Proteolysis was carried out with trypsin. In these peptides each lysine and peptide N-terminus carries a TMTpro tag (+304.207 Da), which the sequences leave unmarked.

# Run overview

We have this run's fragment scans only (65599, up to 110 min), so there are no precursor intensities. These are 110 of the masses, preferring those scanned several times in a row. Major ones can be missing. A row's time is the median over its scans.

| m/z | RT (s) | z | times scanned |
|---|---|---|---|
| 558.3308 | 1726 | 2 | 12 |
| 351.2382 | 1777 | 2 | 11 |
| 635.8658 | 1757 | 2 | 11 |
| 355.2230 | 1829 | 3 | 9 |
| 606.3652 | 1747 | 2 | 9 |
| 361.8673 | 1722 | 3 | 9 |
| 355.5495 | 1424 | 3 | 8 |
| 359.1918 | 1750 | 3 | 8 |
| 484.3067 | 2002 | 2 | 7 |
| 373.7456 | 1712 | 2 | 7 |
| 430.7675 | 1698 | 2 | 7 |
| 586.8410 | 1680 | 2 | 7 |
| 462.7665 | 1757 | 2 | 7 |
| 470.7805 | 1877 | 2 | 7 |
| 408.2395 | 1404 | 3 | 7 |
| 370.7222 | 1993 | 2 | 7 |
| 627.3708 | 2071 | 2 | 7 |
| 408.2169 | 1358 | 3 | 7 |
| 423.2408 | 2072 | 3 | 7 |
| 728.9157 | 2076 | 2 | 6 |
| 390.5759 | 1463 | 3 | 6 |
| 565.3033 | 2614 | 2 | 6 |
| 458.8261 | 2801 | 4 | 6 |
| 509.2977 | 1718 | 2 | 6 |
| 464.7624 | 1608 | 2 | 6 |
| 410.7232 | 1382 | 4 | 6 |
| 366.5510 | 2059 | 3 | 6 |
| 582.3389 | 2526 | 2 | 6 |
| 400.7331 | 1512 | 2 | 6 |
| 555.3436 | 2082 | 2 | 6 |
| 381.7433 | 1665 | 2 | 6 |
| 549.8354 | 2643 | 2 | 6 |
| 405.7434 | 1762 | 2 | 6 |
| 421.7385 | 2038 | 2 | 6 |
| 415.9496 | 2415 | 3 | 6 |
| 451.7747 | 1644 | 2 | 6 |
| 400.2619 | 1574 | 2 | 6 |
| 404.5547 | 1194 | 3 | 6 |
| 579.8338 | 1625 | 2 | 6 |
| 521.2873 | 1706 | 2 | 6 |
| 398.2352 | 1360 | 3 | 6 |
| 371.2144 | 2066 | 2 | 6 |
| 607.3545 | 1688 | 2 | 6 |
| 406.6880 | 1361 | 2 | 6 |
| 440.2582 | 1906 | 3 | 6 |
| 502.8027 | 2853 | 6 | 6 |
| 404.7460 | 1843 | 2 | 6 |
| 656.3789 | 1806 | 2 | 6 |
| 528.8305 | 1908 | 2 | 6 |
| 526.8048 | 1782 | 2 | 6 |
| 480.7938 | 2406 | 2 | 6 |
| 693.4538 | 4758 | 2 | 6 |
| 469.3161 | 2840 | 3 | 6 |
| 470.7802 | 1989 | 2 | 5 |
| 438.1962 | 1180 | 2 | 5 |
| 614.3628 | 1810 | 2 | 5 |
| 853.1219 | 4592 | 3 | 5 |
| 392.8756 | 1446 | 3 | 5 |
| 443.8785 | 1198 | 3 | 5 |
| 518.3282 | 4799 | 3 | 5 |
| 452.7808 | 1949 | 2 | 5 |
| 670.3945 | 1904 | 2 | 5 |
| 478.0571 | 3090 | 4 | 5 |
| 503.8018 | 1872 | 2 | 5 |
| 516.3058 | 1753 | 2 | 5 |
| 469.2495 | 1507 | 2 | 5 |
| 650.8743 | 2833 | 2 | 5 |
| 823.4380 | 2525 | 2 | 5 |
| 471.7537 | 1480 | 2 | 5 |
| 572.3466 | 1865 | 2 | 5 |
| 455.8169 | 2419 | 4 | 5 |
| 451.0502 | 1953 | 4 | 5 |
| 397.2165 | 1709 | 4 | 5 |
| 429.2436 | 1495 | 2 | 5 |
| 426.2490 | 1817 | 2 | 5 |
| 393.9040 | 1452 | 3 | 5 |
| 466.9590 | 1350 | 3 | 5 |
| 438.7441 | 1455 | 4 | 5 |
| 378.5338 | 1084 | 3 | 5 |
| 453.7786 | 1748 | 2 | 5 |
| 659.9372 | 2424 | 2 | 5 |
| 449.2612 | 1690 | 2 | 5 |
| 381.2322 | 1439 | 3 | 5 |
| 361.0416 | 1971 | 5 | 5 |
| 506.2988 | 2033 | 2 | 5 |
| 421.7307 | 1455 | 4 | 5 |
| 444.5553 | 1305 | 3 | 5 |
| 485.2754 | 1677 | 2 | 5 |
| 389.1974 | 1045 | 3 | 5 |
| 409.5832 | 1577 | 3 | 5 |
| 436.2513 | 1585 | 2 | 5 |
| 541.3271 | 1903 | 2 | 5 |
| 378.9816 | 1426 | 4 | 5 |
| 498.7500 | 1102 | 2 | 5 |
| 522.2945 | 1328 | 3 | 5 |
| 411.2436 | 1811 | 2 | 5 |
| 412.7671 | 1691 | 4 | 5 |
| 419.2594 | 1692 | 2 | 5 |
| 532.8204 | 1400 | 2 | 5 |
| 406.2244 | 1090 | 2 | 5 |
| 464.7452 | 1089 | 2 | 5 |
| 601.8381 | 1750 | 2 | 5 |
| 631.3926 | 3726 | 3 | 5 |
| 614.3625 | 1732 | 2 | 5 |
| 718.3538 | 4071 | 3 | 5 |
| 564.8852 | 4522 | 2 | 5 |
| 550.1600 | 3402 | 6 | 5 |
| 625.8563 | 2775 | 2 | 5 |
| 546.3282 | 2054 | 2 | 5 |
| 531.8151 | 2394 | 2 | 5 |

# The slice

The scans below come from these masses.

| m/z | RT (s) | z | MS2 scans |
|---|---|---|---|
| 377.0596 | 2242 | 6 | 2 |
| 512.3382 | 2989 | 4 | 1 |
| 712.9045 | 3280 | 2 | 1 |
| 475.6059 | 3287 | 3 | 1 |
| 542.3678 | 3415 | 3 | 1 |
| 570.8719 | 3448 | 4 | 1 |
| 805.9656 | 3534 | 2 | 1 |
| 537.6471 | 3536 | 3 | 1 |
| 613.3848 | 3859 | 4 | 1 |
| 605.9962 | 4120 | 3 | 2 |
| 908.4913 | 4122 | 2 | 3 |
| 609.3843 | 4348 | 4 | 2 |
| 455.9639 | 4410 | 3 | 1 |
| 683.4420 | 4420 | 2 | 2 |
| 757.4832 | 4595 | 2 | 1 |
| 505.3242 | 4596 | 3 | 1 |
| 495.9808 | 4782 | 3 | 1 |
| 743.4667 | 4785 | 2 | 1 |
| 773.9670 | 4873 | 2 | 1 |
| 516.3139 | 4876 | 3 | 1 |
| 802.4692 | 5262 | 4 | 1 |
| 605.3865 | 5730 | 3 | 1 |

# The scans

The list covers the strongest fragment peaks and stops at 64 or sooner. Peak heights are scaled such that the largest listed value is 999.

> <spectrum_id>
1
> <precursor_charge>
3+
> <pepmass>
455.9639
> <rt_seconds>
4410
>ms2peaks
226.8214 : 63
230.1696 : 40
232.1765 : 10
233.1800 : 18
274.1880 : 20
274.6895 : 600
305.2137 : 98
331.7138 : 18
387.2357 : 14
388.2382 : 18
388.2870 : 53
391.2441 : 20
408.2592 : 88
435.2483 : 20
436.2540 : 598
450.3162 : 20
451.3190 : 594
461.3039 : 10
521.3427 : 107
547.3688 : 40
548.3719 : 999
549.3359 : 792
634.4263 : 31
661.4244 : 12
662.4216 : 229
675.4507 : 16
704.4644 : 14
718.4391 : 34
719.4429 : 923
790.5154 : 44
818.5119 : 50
Proposed peptides:
* MIIGVPK (confidence 99%)
Matched peaks: 274.6895: y2(2+) | 305.2137: tag ion | 408.2592: a1 | 436.2540: b1 | 451.3190: y1 | 521.3427: a2 | 548.3719: y2 | 549.3359: b2 | 634.4263: a3 | 662.4216: b3 | 704.4644: y4 | 719.4429: b4 | 790.5154: a5 | 818.5119: b5

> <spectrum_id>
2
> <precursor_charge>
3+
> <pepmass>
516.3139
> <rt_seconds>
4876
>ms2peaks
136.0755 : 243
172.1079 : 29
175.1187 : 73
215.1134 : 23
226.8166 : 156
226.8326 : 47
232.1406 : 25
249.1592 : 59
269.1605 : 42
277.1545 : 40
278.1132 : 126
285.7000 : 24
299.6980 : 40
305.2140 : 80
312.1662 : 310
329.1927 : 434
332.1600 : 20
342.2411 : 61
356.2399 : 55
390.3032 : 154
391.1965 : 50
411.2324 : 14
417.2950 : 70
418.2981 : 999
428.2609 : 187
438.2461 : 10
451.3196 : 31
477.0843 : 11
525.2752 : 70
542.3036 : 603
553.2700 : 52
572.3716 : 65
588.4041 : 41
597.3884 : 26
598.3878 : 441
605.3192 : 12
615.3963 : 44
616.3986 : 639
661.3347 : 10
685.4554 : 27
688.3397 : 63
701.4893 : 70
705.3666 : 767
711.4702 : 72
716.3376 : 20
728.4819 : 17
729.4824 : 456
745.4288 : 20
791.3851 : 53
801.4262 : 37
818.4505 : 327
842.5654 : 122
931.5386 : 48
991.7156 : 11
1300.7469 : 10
Proposed peptides:
* IPTILYNVPGR (confidence 85%)
* IPTLLYNVPGR (confidence 10%)
These differ only by I and L, which have the same mass.
Matched peaks for the leading candidate: 136.0755: Y immonium | 175.1187: y1 | 215.1134: y2-NH3 | 232.1406: y2 | 249.1592: int. LY-CO | 277.1545: int. LY | 278.1132: int. YN | 305.2140: tag ion | 312.1662: y3-NH3 | 329.1927: y3 | 390.3032: a1 | 391.1965: int. LYN | 411.2324: y4-NH3 | 418.2981: b1 | 428.2609: y4 | 525.2752: y5-NH3 | 542.3036: y5 | 588.4041: a3 | 598.3878: b3-H2O | 616.3986: b3 | 688.3397: y6-NH3 | 701.4893: a4 | 705.3666: y6 | 711.4702: b4-H2O | 729.4824: b4 | 801.4262: y7-NH3 | 818.4505: y7 | 842.5654: b5 | 931.5386: y8

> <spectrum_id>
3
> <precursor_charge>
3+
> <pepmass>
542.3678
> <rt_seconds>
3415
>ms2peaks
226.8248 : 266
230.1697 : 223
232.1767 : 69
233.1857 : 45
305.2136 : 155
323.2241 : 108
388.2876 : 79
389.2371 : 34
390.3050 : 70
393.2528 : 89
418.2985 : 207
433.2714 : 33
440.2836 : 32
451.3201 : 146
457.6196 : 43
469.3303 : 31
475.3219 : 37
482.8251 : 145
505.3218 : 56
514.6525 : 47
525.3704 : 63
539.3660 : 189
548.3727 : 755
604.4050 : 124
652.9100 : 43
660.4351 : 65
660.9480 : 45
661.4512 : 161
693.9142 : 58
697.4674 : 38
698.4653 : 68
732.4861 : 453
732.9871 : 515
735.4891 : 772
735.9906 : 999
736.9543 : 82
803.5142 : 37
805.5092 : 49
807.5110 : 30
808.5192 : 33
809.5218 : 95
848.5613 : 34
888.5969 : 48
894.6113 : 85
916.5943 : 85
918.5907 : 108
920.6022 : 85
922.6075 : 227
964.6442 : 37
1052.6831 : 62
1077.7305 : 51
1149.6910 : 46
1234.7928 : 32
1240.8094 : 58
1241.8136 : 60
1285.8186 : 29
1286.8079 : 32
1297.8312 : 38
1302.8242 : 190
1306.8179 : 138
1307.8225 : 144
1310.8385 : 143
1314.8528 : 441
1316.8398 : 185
Proposed peptides:
* LGGKIPK (confidence 75%)
Matched peaks: 305.2136: tag ion | 390.3050: a1 | 418.2985: b1 | 451.3201: y1 | 475.3219: b2 | 482.8251: b4(2+) | 539.3660: b5(2+) | 548.3727: y2 | 604.4050: y6(2+) | 660.4351: int. GGKI | 661.4512: y3 | 964.6442: b4 | 1077.7305: b5

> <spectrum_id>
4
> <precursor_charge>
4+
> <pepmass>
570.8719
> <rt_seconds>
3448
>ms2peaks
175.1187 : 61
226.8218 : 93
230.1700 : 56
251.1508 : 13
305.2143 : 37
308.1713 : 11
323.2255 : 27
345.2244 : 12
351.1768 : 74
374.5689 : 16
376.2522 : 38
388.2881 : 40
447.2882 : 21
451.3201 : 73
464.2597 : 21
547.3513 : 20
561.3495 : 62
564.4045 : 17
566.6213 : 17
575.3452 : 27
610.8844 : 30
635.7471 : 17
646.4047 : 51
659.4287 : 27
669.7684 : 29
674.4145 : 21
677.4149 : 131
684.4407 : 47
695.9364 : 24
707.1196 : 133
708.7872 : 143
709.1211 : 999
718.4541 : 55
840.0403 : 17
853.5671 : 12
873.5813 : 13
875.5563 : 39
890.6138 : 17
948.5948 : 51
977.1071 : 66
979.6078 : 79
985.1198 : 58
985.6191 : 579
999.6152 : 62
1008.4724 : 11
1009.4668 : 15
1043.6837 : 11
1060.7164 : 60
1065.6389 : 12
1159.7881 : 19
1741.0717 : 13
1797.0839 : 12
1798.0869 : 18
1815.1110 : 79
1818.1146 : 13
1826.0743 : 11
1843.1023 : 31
Proposed peptides:
* AAGANKVAVIKAVR (confidence 90%)
Matched peaks: 175.1187: y1 | 305.2143: tag ion | 345.2244: y3 | 376.2522: b1 | 447.2882: b2 | 547.3513: a4 | 561.3495: b6(2+) | 566.6213: p-NH3(4+) | 575.3452: b4 | 610.8844: b7(2+) | 635.7471: y13(3+) | 646.4047: b8(2+) | 669.7684: b12(3+) | 695.9364: b9(2+) | 853.5671: y10(2+) | 873.5813: y5-NH3 | 890.6138: y5 | 1043.6837: y7-NH3 | 1060.7164: y7 | 1159.7881: y8

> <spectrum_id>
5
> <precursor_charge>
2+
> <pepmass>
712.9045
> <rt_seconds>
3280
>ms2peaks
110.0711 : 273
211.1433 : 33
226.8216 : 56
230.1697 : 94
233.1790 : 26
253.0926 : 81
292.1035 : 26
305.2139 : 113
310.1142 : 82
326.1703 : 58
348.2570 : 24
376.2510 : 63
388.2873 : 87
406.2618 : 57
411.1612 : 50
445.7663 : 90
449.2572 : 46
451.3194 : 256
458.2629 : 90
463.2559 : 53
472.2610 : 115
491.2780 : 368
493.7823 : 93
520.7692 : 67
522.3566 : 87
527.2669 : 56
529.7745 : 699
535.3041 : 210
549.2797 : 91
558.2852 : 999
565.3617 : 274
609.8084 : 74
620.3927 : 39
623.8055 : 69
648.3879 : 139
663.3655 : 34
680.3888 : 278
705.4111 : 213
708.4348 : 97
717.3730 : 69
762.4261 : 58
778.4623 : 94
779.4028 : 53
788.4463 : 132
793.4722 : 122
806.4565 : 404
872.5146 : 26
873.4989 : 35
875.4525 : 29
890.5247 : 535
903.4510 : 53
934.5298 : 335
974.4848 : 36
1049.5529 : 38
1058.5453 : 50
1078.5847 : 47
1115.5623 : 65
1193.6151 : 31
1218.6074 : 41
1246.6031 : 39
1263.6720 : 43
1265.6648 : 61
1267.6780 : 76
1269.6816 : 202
Proposed peptides:
* ADPEWAK (confidence 98%)
Matched peaks: 305.2139: tag ion | 348.2570: a1 | 376.2510: b1 | 451.3194: y1 | 491.2780: b2 | 522.3566: y2 | 708.4348: y3 | 717.3730: b4 | 875.4525: a5 | 903.4510: b5 | 934.5298: y5 | 974.4848: b6 | 1049.5529: y6

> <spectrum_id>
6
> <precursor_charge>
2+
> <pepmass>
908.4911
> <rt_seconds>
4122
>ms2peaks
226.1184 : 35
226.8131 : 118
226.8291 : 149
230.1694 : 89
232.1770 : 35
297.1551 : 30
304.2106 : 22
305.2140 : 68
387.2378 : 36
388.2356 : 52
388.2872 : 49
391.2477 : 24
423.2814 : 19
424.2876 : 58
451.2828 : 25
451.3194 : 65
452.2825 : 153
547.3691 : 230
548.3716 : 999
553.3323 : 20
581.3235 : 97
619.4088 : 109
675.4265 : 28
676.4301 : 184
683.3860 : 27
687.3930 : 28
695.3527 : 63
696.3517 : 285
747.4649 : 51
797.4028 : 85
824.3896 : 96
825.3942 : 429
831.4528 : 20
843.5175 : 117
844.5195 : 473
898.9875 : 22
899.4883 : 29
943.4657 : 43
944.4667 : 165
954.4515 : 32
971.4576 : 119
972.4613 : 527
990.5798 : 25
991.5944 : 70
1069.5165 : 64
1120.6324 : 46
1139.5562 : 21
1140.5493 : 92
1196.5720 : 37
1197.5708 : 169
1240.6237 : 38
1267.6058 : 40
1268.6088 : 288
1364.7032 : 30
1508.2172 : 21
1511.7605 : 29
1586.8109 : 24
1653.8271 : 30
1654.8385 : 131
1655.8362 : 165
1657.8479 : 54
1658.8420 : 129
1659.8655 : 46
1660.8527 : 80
Proposed peptides:
* FEDEFPAGAPK (confidence 99%)
Matched peaks: 226.1184: int. PAG | 297.1551: int. PAGA | 305.2140: tag ion | 424.2876: a1 | 451.3194: y1 | 452.2825: b1 | 548.3716: y2 | 553.3323: a2 | 581.3235: b2 | 619.4088: y3 | 676.4301: y4 | 696.3517: b3 | 747.4649: y5 | 797.4028: a4 | 825.3942: b4 | 844.5195: y6 | 899.4883: p-H2O(2+) | 944.4667: a5 | 954.4515: b5-H2O | 972.4613: b5 | 991.5944: y7 | 1069.5165: b6 | 1120.6324: y8 | 1140.5493: b7 | 1197.5708: b8 | 1268.6088: b9 | 1364.7032: y10

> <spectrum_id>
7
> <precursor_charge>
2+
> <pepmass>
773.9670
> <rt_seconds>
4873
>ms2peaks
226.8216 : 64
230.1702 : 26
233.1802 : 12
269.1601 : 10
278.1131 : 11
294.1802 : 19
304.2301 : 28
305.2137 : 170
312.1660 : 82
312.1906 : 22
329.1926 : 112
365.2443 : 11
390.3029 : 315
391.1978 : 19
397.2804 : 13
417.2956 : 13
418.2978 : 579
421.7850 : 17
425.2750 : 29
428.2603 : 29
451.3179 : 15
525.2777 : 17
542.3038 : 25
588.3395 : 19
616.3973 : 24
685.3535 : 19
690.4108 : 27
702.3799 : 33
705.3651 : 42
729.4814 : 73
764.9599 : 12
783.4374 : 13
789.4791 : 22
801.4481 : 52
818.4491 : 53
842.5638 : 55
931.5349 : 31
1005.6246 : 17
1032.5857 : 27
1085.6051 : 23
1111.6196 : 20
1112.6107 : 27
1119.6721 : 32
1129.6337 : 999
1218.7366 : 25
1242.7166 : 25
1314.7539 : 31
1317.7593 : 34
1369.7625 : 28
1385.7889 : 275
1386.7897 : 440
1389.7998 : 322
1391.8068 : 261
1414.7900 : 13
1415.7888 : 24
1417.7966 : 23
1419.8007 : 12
The same neutral mass as scan 2, in a different charge state and at about the same time. Recurring here: scan 2's b4, b5, y3, y4, y5, y6, y7 and y8.
Proposed peptides:
* IPTILYNVPGR (confidence 85%)
* IPTLLYNVPGR (confidence 10%)
These differ only by I and L, which have the same mass.
Matched peaks for the leading candidate: 278.1131: int. YN | 294.1802: int. PTI-H2O | 305.2137: tag ion | 312.1660: y3-NH3 | 312.1906: int. PTI | 329.1926: y3 | 390.3029: a1 | 391.1978: int. LYN | 418.2978: b1 | 425.2750: int. PTIL | 428.2603: y4 | 525.2777: y5-NH3 | 542.3038: y5 | 588.3395: int. PTILY | 616.3973: b3 | 702.3799: int. PTILYN | 705.3651: y6 | 729.4814: b4 | 764.9599: p-H2O(2+) | 818.4491: y7 | 842.5638: b5 | 931.5349: y8 | 1005.6246: b6 | 1032.5857: y9 | 1111.6196: y10-H2O | 1112.6107: y10-NH3 | 1119.6721: b7 | 1129.6337: y10 | 1218.7366: b8

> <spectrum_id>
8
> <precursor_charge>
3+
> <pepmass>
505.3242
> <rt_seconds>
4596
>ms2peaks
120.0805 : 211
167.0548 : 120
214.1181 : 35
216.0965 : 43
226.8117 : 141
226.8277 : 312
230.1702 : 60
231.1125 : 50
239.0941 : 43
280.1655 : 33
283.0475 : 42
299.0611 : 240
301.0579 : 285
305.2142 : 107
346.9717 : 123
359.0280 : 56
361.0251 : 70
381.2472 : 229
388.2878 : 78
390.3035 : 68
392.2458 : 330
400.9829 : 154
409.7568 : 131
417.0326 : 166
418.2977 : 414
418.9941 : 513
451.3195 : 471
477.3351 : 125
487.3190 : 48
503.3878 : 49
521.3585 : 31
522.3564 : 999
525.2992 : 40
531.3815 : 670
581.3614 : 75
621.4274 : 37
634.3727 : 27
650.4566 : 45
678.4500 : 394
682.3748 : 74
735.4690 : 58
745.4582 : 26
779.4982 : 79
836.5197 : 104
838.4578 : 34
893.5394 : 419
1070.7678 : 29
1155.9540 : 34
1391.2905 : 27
Proposed peptides:
* LIFTGGVAK (confidence 99%)
Matched peaks: 120.0805: F immonium | 214.1181: int. GGV | 216.0965: int. TGG | 305.2142: tag ion | 390.3035: a1 | 409.7568: y6-H2O(2+) | 418.2977: b1 | 451.3195: y1 | 503.3878: a2 | 522.3564: y2 | 531.3815: b2 | 621.4274: y3 | 650.4566: a3 | 678.4500: b3 | 735.4690: y5 | 779.4982: b4 | 836.5197: b5 | 893.5394: b6

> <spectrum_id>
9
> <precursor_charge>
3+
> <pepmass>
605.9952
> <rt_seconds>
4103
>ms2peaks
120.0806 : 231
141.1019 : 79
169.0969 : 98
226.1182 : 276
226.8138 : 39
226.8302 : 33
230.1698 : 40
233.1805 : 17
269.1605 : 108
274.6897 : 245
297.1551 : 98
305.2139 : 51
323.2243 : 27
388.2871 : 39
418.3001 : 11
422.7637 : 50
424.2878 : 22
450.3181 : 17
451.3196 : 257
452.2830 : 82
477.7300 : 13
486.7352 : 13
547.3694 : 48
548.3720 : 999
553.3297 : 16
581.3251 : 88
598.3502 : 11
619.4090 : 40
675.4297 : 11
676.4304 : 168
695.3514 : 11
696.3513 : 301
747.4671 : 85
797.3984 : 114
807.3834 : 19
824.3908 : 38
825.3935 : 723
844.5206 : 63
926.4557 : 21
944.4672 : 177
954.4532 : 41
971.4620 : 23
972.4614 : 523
The same neutral mass as scan 6, in a different charge state and at about the same time. Recurring here: that scan's b4, b5, y1, y2, y3, y4, y5 and y6.
Proposed peptides:
* FEDEFPAGAPK (confidence 99%)
Matched peaks: 120.0806: F immonium | 141.1019: int. PA-CO | 169.0969: int. PA | 226.1182: int. PAG | 274.6897: y2(2+) | 297.1551: int. PAGA | 305.2139: tag ion | 422.7637: y6(2+) | 424.2878: a1 | 451.3196: y1 | 452.2830: b1 | 548.3720: y2 | 553.3297: a2 | 581.3251: b2 | 619.4090: y3 | 676.4304: y4 | 696.3513: b3 | 747.4671: y5 | 797.3984: a4 | 807.3834: b4-H2O | 825.3935: b4 | 844.5206: y6 | 944.4672: a5 | 954.4532: b5-H2O | 972.4614: b5

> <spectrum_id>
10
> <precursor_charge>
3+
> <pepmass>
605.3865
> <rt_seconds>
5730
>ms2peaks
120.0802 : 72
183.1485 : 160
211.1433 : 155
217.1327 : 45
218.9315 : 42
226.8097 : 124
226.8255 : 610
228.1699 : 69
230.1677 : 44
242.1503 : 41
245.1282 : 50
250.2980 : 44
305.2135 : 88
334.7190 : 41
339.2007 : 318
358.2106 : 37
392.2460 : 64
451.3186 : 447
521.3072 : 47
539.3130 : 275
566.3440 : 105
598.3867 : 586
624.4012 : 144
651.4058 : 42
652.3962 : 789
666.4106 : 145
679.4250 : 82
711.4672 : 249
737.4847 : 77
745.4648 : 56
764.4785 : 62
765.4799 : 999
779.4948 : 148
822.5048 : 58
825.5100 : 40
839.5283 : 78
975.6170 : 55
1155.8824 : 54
Proposed peptides:
* SFLLPIQLFK (confidence 99%)
Matched peaks: 120.0802: F immonium | 183.1485: int. LP-CO | 211.1433: int. LP | 242.1503: int. IQ | 305.2135: tag ion | 339.2007: int. PIQ | 392.2460: b1 | 451.3186: y1 | 521.3072: b2-H2O | 539.3130: b2 | 598.3867: y2 | 624.4012: a3 | 652.3962: b3 | 711.4672: y3 | 737.4847: a4 | 765.4799: b4 | 822.5048: y4-NH3 | 839.5283: y4 | 975.6170: b6

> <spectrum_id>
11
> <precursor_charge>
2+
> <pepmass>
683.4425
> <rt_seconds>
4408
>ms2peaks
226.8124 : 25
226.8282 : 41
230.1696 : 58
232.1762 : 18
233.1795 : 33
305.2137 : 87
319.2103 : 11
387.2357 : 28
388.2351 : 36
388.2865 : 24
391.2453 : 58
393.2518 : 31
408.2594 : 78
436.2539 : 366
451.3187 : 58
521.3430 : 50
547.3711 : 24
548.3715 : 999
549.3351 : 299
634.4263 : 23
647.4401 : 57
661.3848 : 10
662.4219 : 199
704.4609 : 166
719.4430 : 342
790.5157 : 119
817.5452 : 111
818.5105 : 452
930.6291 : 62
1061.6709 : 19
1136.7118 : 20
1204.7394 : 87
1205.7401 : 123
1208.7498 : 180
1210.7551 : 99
Same neutral mass as scan 1, in a different charge state and at about the same time. Shared peaks include that scan's b1, b2, b3, b4, b5, y1, y2 and y4.
Proposed peptides:
* MIIGVPK (confidence 99%)
Matched peaks: 305.2137: tag ion | 408.2594: a1 | 436.2539: b1 | 451.3187: y1 | 521.3430: a2 | 548.3715: y2 | 549.3351: b2 | 634.4263: a3 | 647.4401: y3 | 662.4219: b3 | 704.4609: y4 | 719.4430: b4 | 790.5157: a5 | 817.5452: y5 | 818.5105: b5 | 930.6291: y6

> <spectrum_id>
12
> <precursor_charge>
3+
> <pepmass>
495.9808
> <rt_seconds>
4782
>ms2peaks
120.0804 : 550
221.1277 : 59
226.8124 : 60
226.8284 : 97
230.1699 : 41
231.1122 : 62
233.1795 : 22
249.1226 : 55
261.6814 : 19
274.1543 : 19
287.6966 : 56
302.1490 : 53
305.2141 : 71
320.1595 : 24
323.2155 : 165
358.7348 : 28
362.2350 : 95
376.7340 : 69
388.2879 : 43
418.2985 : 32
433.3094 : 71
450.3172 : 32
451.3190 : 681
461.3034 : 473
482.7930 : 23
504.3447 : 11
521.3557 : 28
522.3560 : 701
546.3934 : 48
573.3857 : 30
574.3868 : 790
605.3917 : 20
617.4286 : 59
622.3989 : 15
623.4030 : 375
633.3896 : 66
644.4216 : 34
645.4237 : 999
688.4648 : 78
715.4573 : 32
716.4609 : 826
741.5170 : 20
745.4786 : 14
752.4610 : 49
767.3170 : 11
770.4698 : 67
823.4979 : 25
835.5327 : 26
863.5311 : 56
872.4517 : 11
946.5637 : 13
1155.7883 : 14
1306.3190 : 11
Proposed peptides:
* GVLAAFTAK (confidence 99%)
Matched peaks: 120.0804: F immonium | 221.1277: int. FT-CO | 231.1122: int. FT-H2O | 249.1226: int. FT | 261.6814: y2(2+) | 302.1490: int. AFT-H2O | 305.2141: tag ion | 320.1595: int. AFT | 362.2350: b1 | 376.7340: y4-H2O(2+) | 433.3094: a2 | 451.3190: y1 | 461.3034: b2 | 504.3447: y2-H2O | 522.3560: y2 | 546.3934: a3 | 574.3868: b3 | 605.3917: y3-H2O | 617.4286: a4 | 623.4030: y3 | 645.4237: b4 | 688.4648: a5 | 716.4609: b5 | 752.4610: y4-H2O | 770.4698: y4 | 823.4979: y5-H2O | 835.5327: a6 | 863.5311: b6 | 946.5637: b7-H2O

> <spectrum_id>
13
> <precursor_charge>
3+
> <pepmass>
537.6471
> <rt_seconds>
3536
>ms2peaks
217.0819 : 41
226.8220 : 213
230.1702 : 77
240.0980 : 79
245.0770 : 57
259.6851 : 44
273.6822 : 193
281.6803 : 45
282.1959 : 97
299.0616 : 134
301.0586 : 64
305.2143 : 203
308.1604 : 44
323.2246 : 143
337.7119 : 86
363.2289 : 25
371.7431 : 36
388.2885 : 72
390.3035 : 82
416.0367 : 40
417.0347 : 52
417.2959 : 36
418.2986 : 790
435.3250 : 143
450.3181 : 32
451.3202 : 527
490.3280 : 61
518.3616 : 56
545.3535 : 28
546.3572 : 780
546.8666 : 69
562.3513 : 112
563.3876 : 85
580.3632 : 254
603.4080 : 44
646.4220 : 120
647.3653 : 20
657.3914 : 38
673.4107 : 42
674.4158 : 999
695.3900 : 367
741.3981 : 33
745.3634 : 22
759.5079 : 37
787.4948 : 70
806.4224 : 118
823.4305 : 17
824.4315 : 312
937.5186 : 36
Proposed peptides:
* LQQIEDEK (confidence 99%)
Matched peaks: 217.0819: int. ED-CO | 245.0770: int. ED | 281.6803: y2-H2O(2+) | 305.2143: tag ion | 390.3035: a1 | 418.2986: b1 | 451.3202: y1 | 518.3616: a2 | 546.3572: b2 | 562.3513: y2-H2O | 580.3632: y2 | 646.4220: a3 | 657.3914: b3-NH3 | 674.4158: b3 | 695.3900: y3 | 759.5079: a4 | 787.4948: b4 | 806.4224: y4-H2O | 824.4315: y4 | 937.5186: y5

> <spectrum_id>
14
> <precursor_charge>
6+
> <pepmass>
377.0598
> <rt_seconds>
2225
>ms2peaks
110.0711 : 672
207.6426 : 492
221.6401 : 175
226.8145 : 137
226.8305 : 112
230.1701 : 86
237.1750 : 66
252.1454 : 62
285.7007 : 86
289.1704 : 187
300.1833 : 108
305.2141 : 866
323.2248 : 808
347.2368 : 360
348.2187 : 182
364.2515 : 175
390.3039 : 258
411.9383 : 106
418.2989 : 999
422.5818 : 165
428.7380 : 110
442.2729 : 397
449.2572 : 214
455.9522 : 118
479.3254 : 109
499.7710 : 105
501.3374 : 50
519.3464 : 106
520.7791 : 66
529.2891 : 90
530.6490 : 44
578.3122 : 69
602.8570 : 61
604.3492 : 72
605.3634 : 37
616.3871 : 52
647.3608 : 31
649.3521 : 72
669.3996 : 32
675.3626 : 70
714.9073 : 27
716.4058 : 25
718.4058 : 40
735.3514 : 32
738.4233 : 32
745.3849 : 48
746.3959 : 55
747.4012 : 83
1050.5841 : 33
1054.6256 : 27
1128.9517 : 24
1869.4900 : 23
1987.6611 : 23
Proposed peptides: unidentified

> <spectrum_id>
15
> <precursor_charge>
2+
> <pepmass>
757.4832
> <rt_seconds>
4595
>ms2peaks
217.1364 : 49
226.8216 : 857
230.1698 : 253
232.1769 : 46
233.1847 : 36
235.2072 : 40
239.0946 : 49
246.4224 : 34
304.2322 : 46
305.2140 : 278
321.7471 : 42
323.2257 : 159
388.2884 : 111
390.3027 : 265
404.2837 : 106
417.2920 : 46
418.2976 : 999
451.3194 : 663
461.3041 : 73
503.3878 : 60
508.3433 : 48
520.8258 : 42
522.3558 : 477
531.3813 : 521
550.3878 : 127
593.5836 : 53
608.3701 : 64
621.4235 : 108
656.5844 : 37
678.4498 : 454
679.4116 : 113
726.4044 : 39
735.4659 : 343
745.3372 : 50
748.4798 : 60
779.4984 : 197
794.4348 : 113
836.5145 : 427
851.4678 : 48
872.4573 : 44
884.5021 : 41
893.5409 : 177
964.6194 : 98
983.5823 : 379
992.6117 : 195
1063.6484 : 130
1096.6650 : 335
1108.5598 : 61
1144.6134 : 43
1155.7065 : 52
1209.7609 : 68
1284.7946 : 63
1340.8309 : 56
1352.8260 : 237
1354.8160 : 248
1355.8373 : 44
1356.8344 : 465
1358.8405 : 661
The same neutral mass as scan 8, at another charge and at about the same time. Recurring here: scan 8's b3, b4, b5, b6, y1, y2, y3 and y5.
Proposed peptides:
* LIFTGGVAK (confidence 99%)
Matched peaks: 305.2140: tag ion | 390.3027: a1 | 418.2976: b1 | 451.3194: y1 | 503.3878: a2 | 522.3558: y2 | 531.3813: b2 | 621.4235: y3 | 678.4498: b3 | 735.4659: y5 | 748.4798: p-H2O(2+) | 779.4984: b4 | 836.5145: b5 | 893.5409: b6 | 964.6194: a7 | 983.5823: y7 | 992.6117: b7 | 1063.6484: b8 | 1096.6650: y8

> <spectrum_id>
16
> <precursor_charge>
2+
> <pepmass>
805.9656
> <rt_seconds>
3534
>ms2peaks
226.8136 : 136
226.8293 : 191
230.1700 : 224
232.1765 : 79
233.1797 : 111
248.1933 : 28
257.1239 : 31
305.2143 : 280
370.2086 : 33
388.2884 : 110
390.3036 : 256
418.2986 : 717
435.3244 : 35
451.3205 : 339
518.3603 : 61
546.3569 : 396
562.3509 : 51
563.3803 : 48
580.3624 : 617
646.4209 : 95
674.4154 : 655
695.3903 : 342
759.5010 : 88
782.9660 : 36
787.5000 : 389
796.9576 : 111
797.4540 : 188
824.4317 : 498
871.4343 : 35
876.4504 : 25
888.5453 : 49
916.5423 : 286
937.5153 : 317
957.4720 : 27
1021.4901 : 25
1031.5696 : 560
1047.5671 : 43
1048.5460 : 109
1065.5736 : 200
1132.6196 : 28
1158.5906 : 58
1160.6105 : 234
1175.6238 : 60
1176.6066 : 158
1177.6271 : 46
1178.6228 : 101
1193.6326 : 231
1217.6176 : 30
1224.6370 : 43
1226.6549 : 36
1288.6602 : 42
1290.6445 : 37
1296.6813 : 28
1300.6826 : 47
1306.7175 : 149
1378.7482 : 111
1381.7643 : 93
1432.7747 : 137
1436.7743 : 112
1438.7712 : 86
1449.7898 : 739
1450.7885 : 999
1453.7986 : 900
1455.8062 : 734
The same neutral mass as scan 13, at another charge and at about the same time. The peaks in common include scan 13's b2, b3, b4, y1, y2, y3, y4 and y5.
Proposed peptides:
* LQQIEDEK (confidence 99%)
Matched peaks: 257.1239: int. QQ | 305.2143: tag ion | 370.2086: int. QQI | 390.3036: a1 | 418.2986: b1 | 451.3205: y1 | 518.3603: a2 | 546.3569: b2 | 562.3509: y2-H2O | 580.3624: y2 | 646.4209: a3 | 674.4154: b3 | 695.3903: y3 | 759.5010: a4 | 787.5000: b4 | 796.9576: p-H2O(2+) | 797.4540: p-NH3(2+) | 824.4317: y4 | 888.5453: a5 | 916.5423: b5 | 937.5153: y5 | 1031.5696: b6 | 1047.5671: y6-H2O | 1048.5460: y6-NH3 | 1065.5736: y6 | 1132.6196: a7 | 1160.6105: b7 | 1175.6238: y7-H2O | 1176.6066: y7-NH3 | 1193.6326: y7

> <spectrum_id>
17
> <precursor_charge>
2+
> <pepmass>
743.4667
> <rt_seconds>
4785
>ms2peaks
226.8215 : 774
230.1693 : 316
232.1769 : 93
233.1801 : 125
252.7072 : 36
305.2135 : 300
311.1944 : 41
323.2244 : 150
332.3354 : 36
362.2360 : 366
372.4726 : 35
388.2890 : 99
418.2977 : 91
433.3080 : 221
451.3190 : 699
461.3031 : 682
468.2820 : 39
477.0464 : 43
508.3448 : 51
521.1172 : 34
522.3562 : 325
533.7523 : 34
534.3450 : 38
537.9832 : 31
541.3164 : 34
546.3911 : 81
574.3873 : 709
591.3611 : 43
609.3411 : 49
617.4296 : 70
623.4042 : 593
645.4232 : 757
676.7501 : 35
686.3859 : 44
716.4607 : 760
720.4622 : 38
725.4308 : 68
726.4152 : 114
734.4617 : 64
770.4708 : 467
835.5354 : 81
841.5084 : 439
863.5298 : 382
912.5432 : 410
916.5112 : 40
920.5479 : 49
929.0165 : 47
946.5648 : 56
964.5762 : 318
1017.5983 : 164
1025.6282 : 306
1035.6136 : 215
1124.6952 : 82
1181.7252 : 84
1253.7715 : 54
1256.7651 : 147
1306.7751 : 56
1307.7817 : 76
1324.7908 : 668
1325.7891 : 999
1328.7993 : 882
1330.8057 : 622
The same neutral mass as scan 12, at another charge and at about the same time. Shared peaks include scan 12's b3, b4, b5, b6, y1, y2, y3 and y4.
Proposed peptides:
* GVLAAFTAK (confidence 99%)
Matched peaks: 305.2135: tag ion | 362.2360: b1 | 433.3080: a2 | 451.3190: y1 | 461.3031: b2 | 522.3562: y2 | 546.3911: a3 | 574.3873: b3 | 617.4296: a4 | 623.4042: y3 | 645.4232: b4 | 716.4607: b5 | 734.4617: p-H2O(2+) | 770.4708: y4 | 835.5354: a6 | 841.5084: y5 | 863.5298: b6 | 912.5432: y6 | 946.5648: b7-H2O | 964.5762: b7 | 1017.5983: b8-H2O | 1025.6282: y7 | 1035.6136: b8 | 1124.6952: y8

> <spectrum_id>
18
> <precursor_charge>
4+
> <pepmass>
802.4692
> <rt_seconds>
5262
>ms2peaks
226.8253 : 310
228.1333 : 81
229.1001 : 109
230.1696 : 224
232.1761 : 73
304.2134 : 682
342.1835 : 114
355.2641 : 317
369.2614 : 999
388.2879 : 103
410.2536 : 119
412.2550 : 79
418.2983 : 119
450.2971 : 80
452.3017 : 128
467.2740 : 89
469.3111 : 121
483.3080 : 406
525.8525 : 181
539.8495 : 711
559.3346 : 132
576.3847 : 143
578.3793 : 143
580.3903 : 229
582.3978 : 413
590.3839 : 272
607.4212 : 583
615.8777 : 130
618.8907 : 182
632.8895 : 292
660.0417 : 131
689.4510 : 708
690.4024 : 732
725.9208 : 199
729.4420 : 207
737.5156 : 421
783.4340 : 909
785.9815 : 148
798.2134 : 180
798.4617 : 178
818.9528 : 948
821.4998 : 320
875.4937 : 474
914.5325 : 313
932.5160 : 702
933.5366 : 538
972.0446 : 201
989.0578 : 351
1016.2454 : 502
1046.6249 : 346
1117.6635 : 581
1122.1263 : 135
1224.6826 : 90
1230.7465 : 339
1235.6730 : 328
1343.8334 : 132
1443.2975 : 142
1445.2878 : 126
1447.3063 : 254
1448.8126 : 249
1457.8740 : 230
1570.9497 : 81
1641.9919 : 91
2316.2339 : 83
Proposed peptides:
* KPMLWDADALNLLAINPDKR (confidence 99%)
Matched peaks: 228.1333: int. LN | 229.1001: int. PM | 304.2134: y2(2+) | 342.1835: int. PML | 369.2614: b1(2+) | 410.2536: y4(2+) | 412.2550: int. ALNL | 467.2740: y5(2+) | 483.3080: b3(2+) | 539.8495: b4(2+) | 559.3346: y7(2+) | 607.4212: y2 | 615.8777: y8(2+) | 632.8895: b5(2+) | 690.4024: b6(2+) | 725.9208: b7(2+) | 729.4420: y10(2+) | 737.5156: b1 | 783.4340: b8(2+) | 785.9815: y11(2+) | 798.2134: p-NH3(4+) | 798.4617: p-NH3(4+) isotope | 818.9528: b9(2+) | 821.4998: y12(2+) | 875.4937: b10(2+) | 914.5325: y14(2+) | 932.5160: b11(2+) | 933.5366: y5 | 972.0446: y15(2+) | 989.0578: b12(2+) | 1046.6249: y6 | 1117.6635: y7 | 1230.7465: y8 | 1235.6730: y19(2+) | 1343.8334: y9 | 1457.8740: y10 | 1570.9497: y11 | 1641.9919: y12

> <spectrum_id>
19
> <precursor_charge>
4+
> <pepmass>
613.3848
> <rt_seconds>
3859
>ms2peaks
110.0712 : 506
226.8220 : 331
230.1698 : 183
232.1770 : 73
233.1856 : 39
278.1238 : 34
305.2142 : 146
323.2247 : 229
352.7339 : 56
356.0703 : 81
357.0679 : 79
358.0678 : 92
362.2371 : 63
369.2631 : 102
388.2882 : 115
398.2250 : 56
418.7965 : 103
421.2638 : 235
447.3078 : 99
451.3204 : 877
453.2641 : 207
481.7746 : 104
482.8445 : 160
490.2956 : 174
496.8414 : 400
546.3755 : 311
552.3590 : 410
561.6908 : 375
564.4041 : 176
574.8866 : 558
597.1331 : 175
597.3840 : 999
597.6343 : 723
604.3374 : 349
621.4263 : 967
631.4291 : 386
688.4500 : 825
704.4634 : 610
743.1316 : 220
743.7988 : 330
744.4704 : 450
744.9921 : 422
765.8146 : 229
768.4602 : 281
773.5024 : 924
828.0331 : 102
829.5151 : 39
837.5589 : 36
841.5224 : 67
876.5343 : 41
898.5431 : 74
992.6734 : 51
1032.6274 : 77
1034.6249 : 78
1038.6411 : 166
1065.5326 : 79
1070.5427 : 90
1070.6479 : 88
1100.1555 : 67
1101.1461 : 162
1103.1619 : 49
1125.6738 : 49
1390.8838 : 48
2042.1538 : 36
Proposed peptides:
* KVGVVGIGGLGHM[+15.9949]GIK (confidence 99%)
Matched peaks: 110.0712: H immonium | 305.2142: tag ion | 369.2631: b1(2+) | 418.7965: b2(2+) | 421.2638: y5-CH4SO(2+) | 447.3078: b3(2+) | 451.3204: y1 | 453.2641: y5(2+) | 481.7746: y6(2+) | 496.8414: b4(2+) | 546.3755: b5(2+) | 561.6908: b12(3+) | 564.4041: y2 | 574.8866: b6(2+) | 597.3840: p-CH4SO(4+) | 597.6343: p-CH4SO(4+) isotope | 621.4263: y3 | 631.4291: b7(2+) | 688.4500: b9(2+) | 704.4634: y4-CH4SO | 744.9921: b10(2+) | 768.4602: y4 | 773.5024: b11(2+) | 841.5224: y5-CH4SO | 898.5431: y6-CH4SO | 992.6734: b4 | 1125.6738: y9-CH4SO

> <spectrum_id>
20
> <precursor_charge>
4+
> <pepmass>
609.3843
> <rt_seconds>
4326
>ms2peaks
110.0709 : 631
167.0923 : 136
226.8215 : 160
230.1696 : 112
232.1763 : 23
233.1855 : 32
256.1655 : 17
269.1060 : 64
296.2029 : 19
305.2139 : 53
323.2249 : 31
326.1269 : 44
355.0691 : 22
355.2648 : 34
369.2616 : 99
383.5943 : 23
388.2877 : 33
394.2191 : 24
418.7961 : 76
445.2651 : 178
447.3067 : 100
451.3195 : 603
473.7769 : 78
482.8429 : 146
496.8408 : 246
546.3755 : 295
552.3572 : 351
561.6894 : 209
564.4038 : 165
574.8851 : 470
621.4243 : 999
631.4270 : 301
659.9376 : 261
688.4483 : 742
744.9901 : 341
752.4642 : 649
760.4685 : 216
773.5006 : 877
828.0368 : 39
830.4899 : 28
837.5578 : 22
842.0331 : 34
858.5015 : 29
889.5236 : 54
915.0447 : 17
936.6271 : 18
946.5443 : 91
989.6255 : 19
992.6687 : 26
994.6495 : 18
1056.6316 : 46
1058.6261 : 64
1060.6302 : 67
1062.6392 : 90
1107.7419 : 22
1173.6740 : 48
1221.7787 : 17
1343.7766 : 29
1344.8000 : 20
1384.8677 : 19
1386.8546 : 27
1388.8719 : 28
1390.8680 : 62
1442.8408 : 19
Compared with scan 19, this peptide measures about 16.00 Da lighter. Shared peaks include that scan's b7(2+), b9(2+), b10(2+), b11(2+), b12(3+), y1, y2 and y3. Shifted by that mass, divided by the ion's charge: scan 19's y4 to 752.4642, y5(2+) to 445.2651, y6(2+) to 473.7769.
Proposed peptides:
* KVGVVGIGGLGHMGIK (confidence 99%)
Matched peaks: 110.0709: H immonium | 256.1655: int. VGV | 269.1060: int. HM | 305.2139: tag ion | 326.1269: int. GHM | 369.2616: b1(2+) | 418.7961: b2(2+) | 445.2651: y5(2+) | 447.3067: b3(2+) | 451.3195: y1 | 473.7769: y6(2+) | 496.8408: b4(2+) | 546.3755: b5(2+) | 561.6894: b12(3+) | 564.4038: y2 | 574.8851: b6(2+) | 621.4243: y3 | 631.4270: b7(2+) | 659.9376: b8(2+) | 688.4483: b9(2+) | 744.9901: b10(2+) | 752.4642: y4 | 773.5006: b11(2+) | 842.0331: b12(2+) | 889.5236: y5 | 946.5443: y6 | 992.6687: b4 | 1173.6740: y9 | 1343.7766: y11 | 1442.8408: y12

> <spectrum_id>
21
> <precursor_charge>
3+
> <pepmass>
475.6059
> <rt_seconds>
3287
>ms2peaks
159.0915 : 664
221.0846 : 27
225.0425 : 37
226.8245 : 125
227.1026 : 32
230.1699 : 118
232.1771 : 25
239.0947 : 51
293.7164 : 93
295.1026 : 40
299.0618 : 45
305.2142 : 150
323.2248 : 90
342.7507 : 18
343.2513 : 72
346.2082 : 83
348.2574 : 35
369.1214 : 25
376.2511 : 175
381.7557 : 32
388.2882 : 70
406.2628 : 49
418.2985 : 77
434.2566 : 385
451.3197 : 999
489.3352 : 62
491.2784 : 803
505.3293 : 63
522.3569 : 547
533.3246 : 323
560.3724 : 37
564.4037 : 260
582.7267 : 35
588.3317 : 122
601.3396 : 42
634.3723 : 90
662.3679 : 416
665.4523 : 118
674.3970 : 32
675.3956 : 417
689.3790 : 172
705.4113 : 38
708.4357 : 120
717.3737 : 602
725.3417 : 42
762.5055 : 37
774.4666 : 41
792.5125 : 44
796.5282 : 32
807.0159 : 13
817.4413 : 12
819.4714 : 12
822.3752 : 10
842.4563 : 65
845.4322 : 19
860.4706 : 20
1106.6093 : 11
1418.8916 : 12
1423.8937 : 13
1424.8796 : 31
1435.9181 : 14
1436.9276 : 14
The same neutral mass as scan 5, in a different charge state and at about the same time. Shared peaks include scan 5's b1, b2, b4, y1, y2 and y3.
Proposed peptides:
* ADPEWAK (confidence 98%)
Matched peaks: 159.0915: W immonium | 227.1026: int. PE | 305.2142: tag ion | 346.2082: y3-NH3(2+) | 348.2574: a1 | 376.2511: b1 | 451.3197: y1 | 491.2784: b2 | 505.3293: y2-NH3 | 522.3569: y2 | 588.3317: b3 | 689.3790: a4 | 708.4357: y3 | 717.3737: b4 | 819.4714: y4-H2O

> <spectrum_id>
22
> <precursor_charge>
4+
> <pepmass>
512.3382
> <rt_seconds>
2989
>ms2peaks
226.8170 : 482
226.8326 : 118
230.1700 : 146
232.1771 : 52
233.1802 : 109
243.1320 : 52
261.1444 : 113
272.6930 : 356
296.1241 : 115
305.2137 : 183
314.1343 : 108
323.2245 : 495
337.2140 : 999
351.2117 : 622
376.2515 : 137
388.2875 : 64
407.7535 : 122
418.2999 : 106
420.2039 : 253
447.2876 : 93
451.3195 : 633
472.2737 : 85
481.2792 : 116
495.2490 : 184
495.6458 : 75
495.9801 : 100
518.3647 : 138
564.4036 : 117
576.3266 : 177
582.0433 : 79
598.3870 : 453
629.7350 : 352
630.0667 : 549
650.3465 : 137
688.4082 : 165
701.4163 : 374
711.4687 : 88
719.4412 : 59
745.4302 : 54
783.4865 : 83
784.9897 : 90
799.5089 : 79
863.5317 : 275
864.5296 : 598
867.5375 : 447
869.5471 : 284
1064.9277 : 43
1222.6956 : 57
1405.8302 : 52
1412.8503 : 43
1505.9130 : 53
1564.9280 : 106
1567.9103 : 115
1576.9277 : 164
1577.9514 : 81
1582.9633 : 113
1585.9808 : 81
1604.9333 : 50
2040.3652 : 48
Proposed peptides: no peptide assigned

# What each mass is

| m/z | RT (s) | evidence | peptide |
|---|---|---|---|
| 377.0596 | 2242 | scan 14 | unknown |
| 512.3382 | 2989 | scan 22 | unknown |
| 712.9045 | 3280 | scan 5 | ADPEWAK |
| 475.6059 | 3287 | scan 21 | ADPEWAK |
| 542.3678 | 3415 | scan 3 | LGGKIPK (uncertain) |
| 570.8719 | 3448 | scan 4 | AAGANKVAVIKAVR |
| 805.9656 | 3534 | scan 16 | LQQIEDEK |
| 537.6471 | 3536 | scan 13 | LQQIEDEK |
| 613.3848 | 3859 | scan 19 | KVGVVGIGGLGHM[+15.9949]GIK |
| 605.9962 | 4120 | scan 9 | FEDEFPAGAPK |
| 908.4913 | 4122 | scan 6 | FEDEFPAGAPK |
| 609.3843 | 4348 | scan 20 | KVGVVGIGGLGHMGIK |
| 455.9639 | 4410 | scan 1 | MIIGVPK |
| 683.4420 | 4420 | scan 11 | MIIGVPK |
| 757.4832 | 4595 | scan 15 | LIFTGGVAK |
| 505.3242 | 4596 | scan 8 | LIFTGGVAK |
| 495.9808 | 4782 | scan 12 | GVLAAFTAK |
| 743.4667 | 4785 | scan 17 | GVLAAFTAK |
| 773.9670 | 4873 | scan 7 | IPTILYNVPGR |
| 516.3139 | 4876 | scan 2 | IPTILYNVPGR |
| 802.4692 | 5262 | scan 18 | KPMLWDADALNLLAINPDKR |
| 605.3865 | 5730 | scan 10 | SFLLPIQLFK |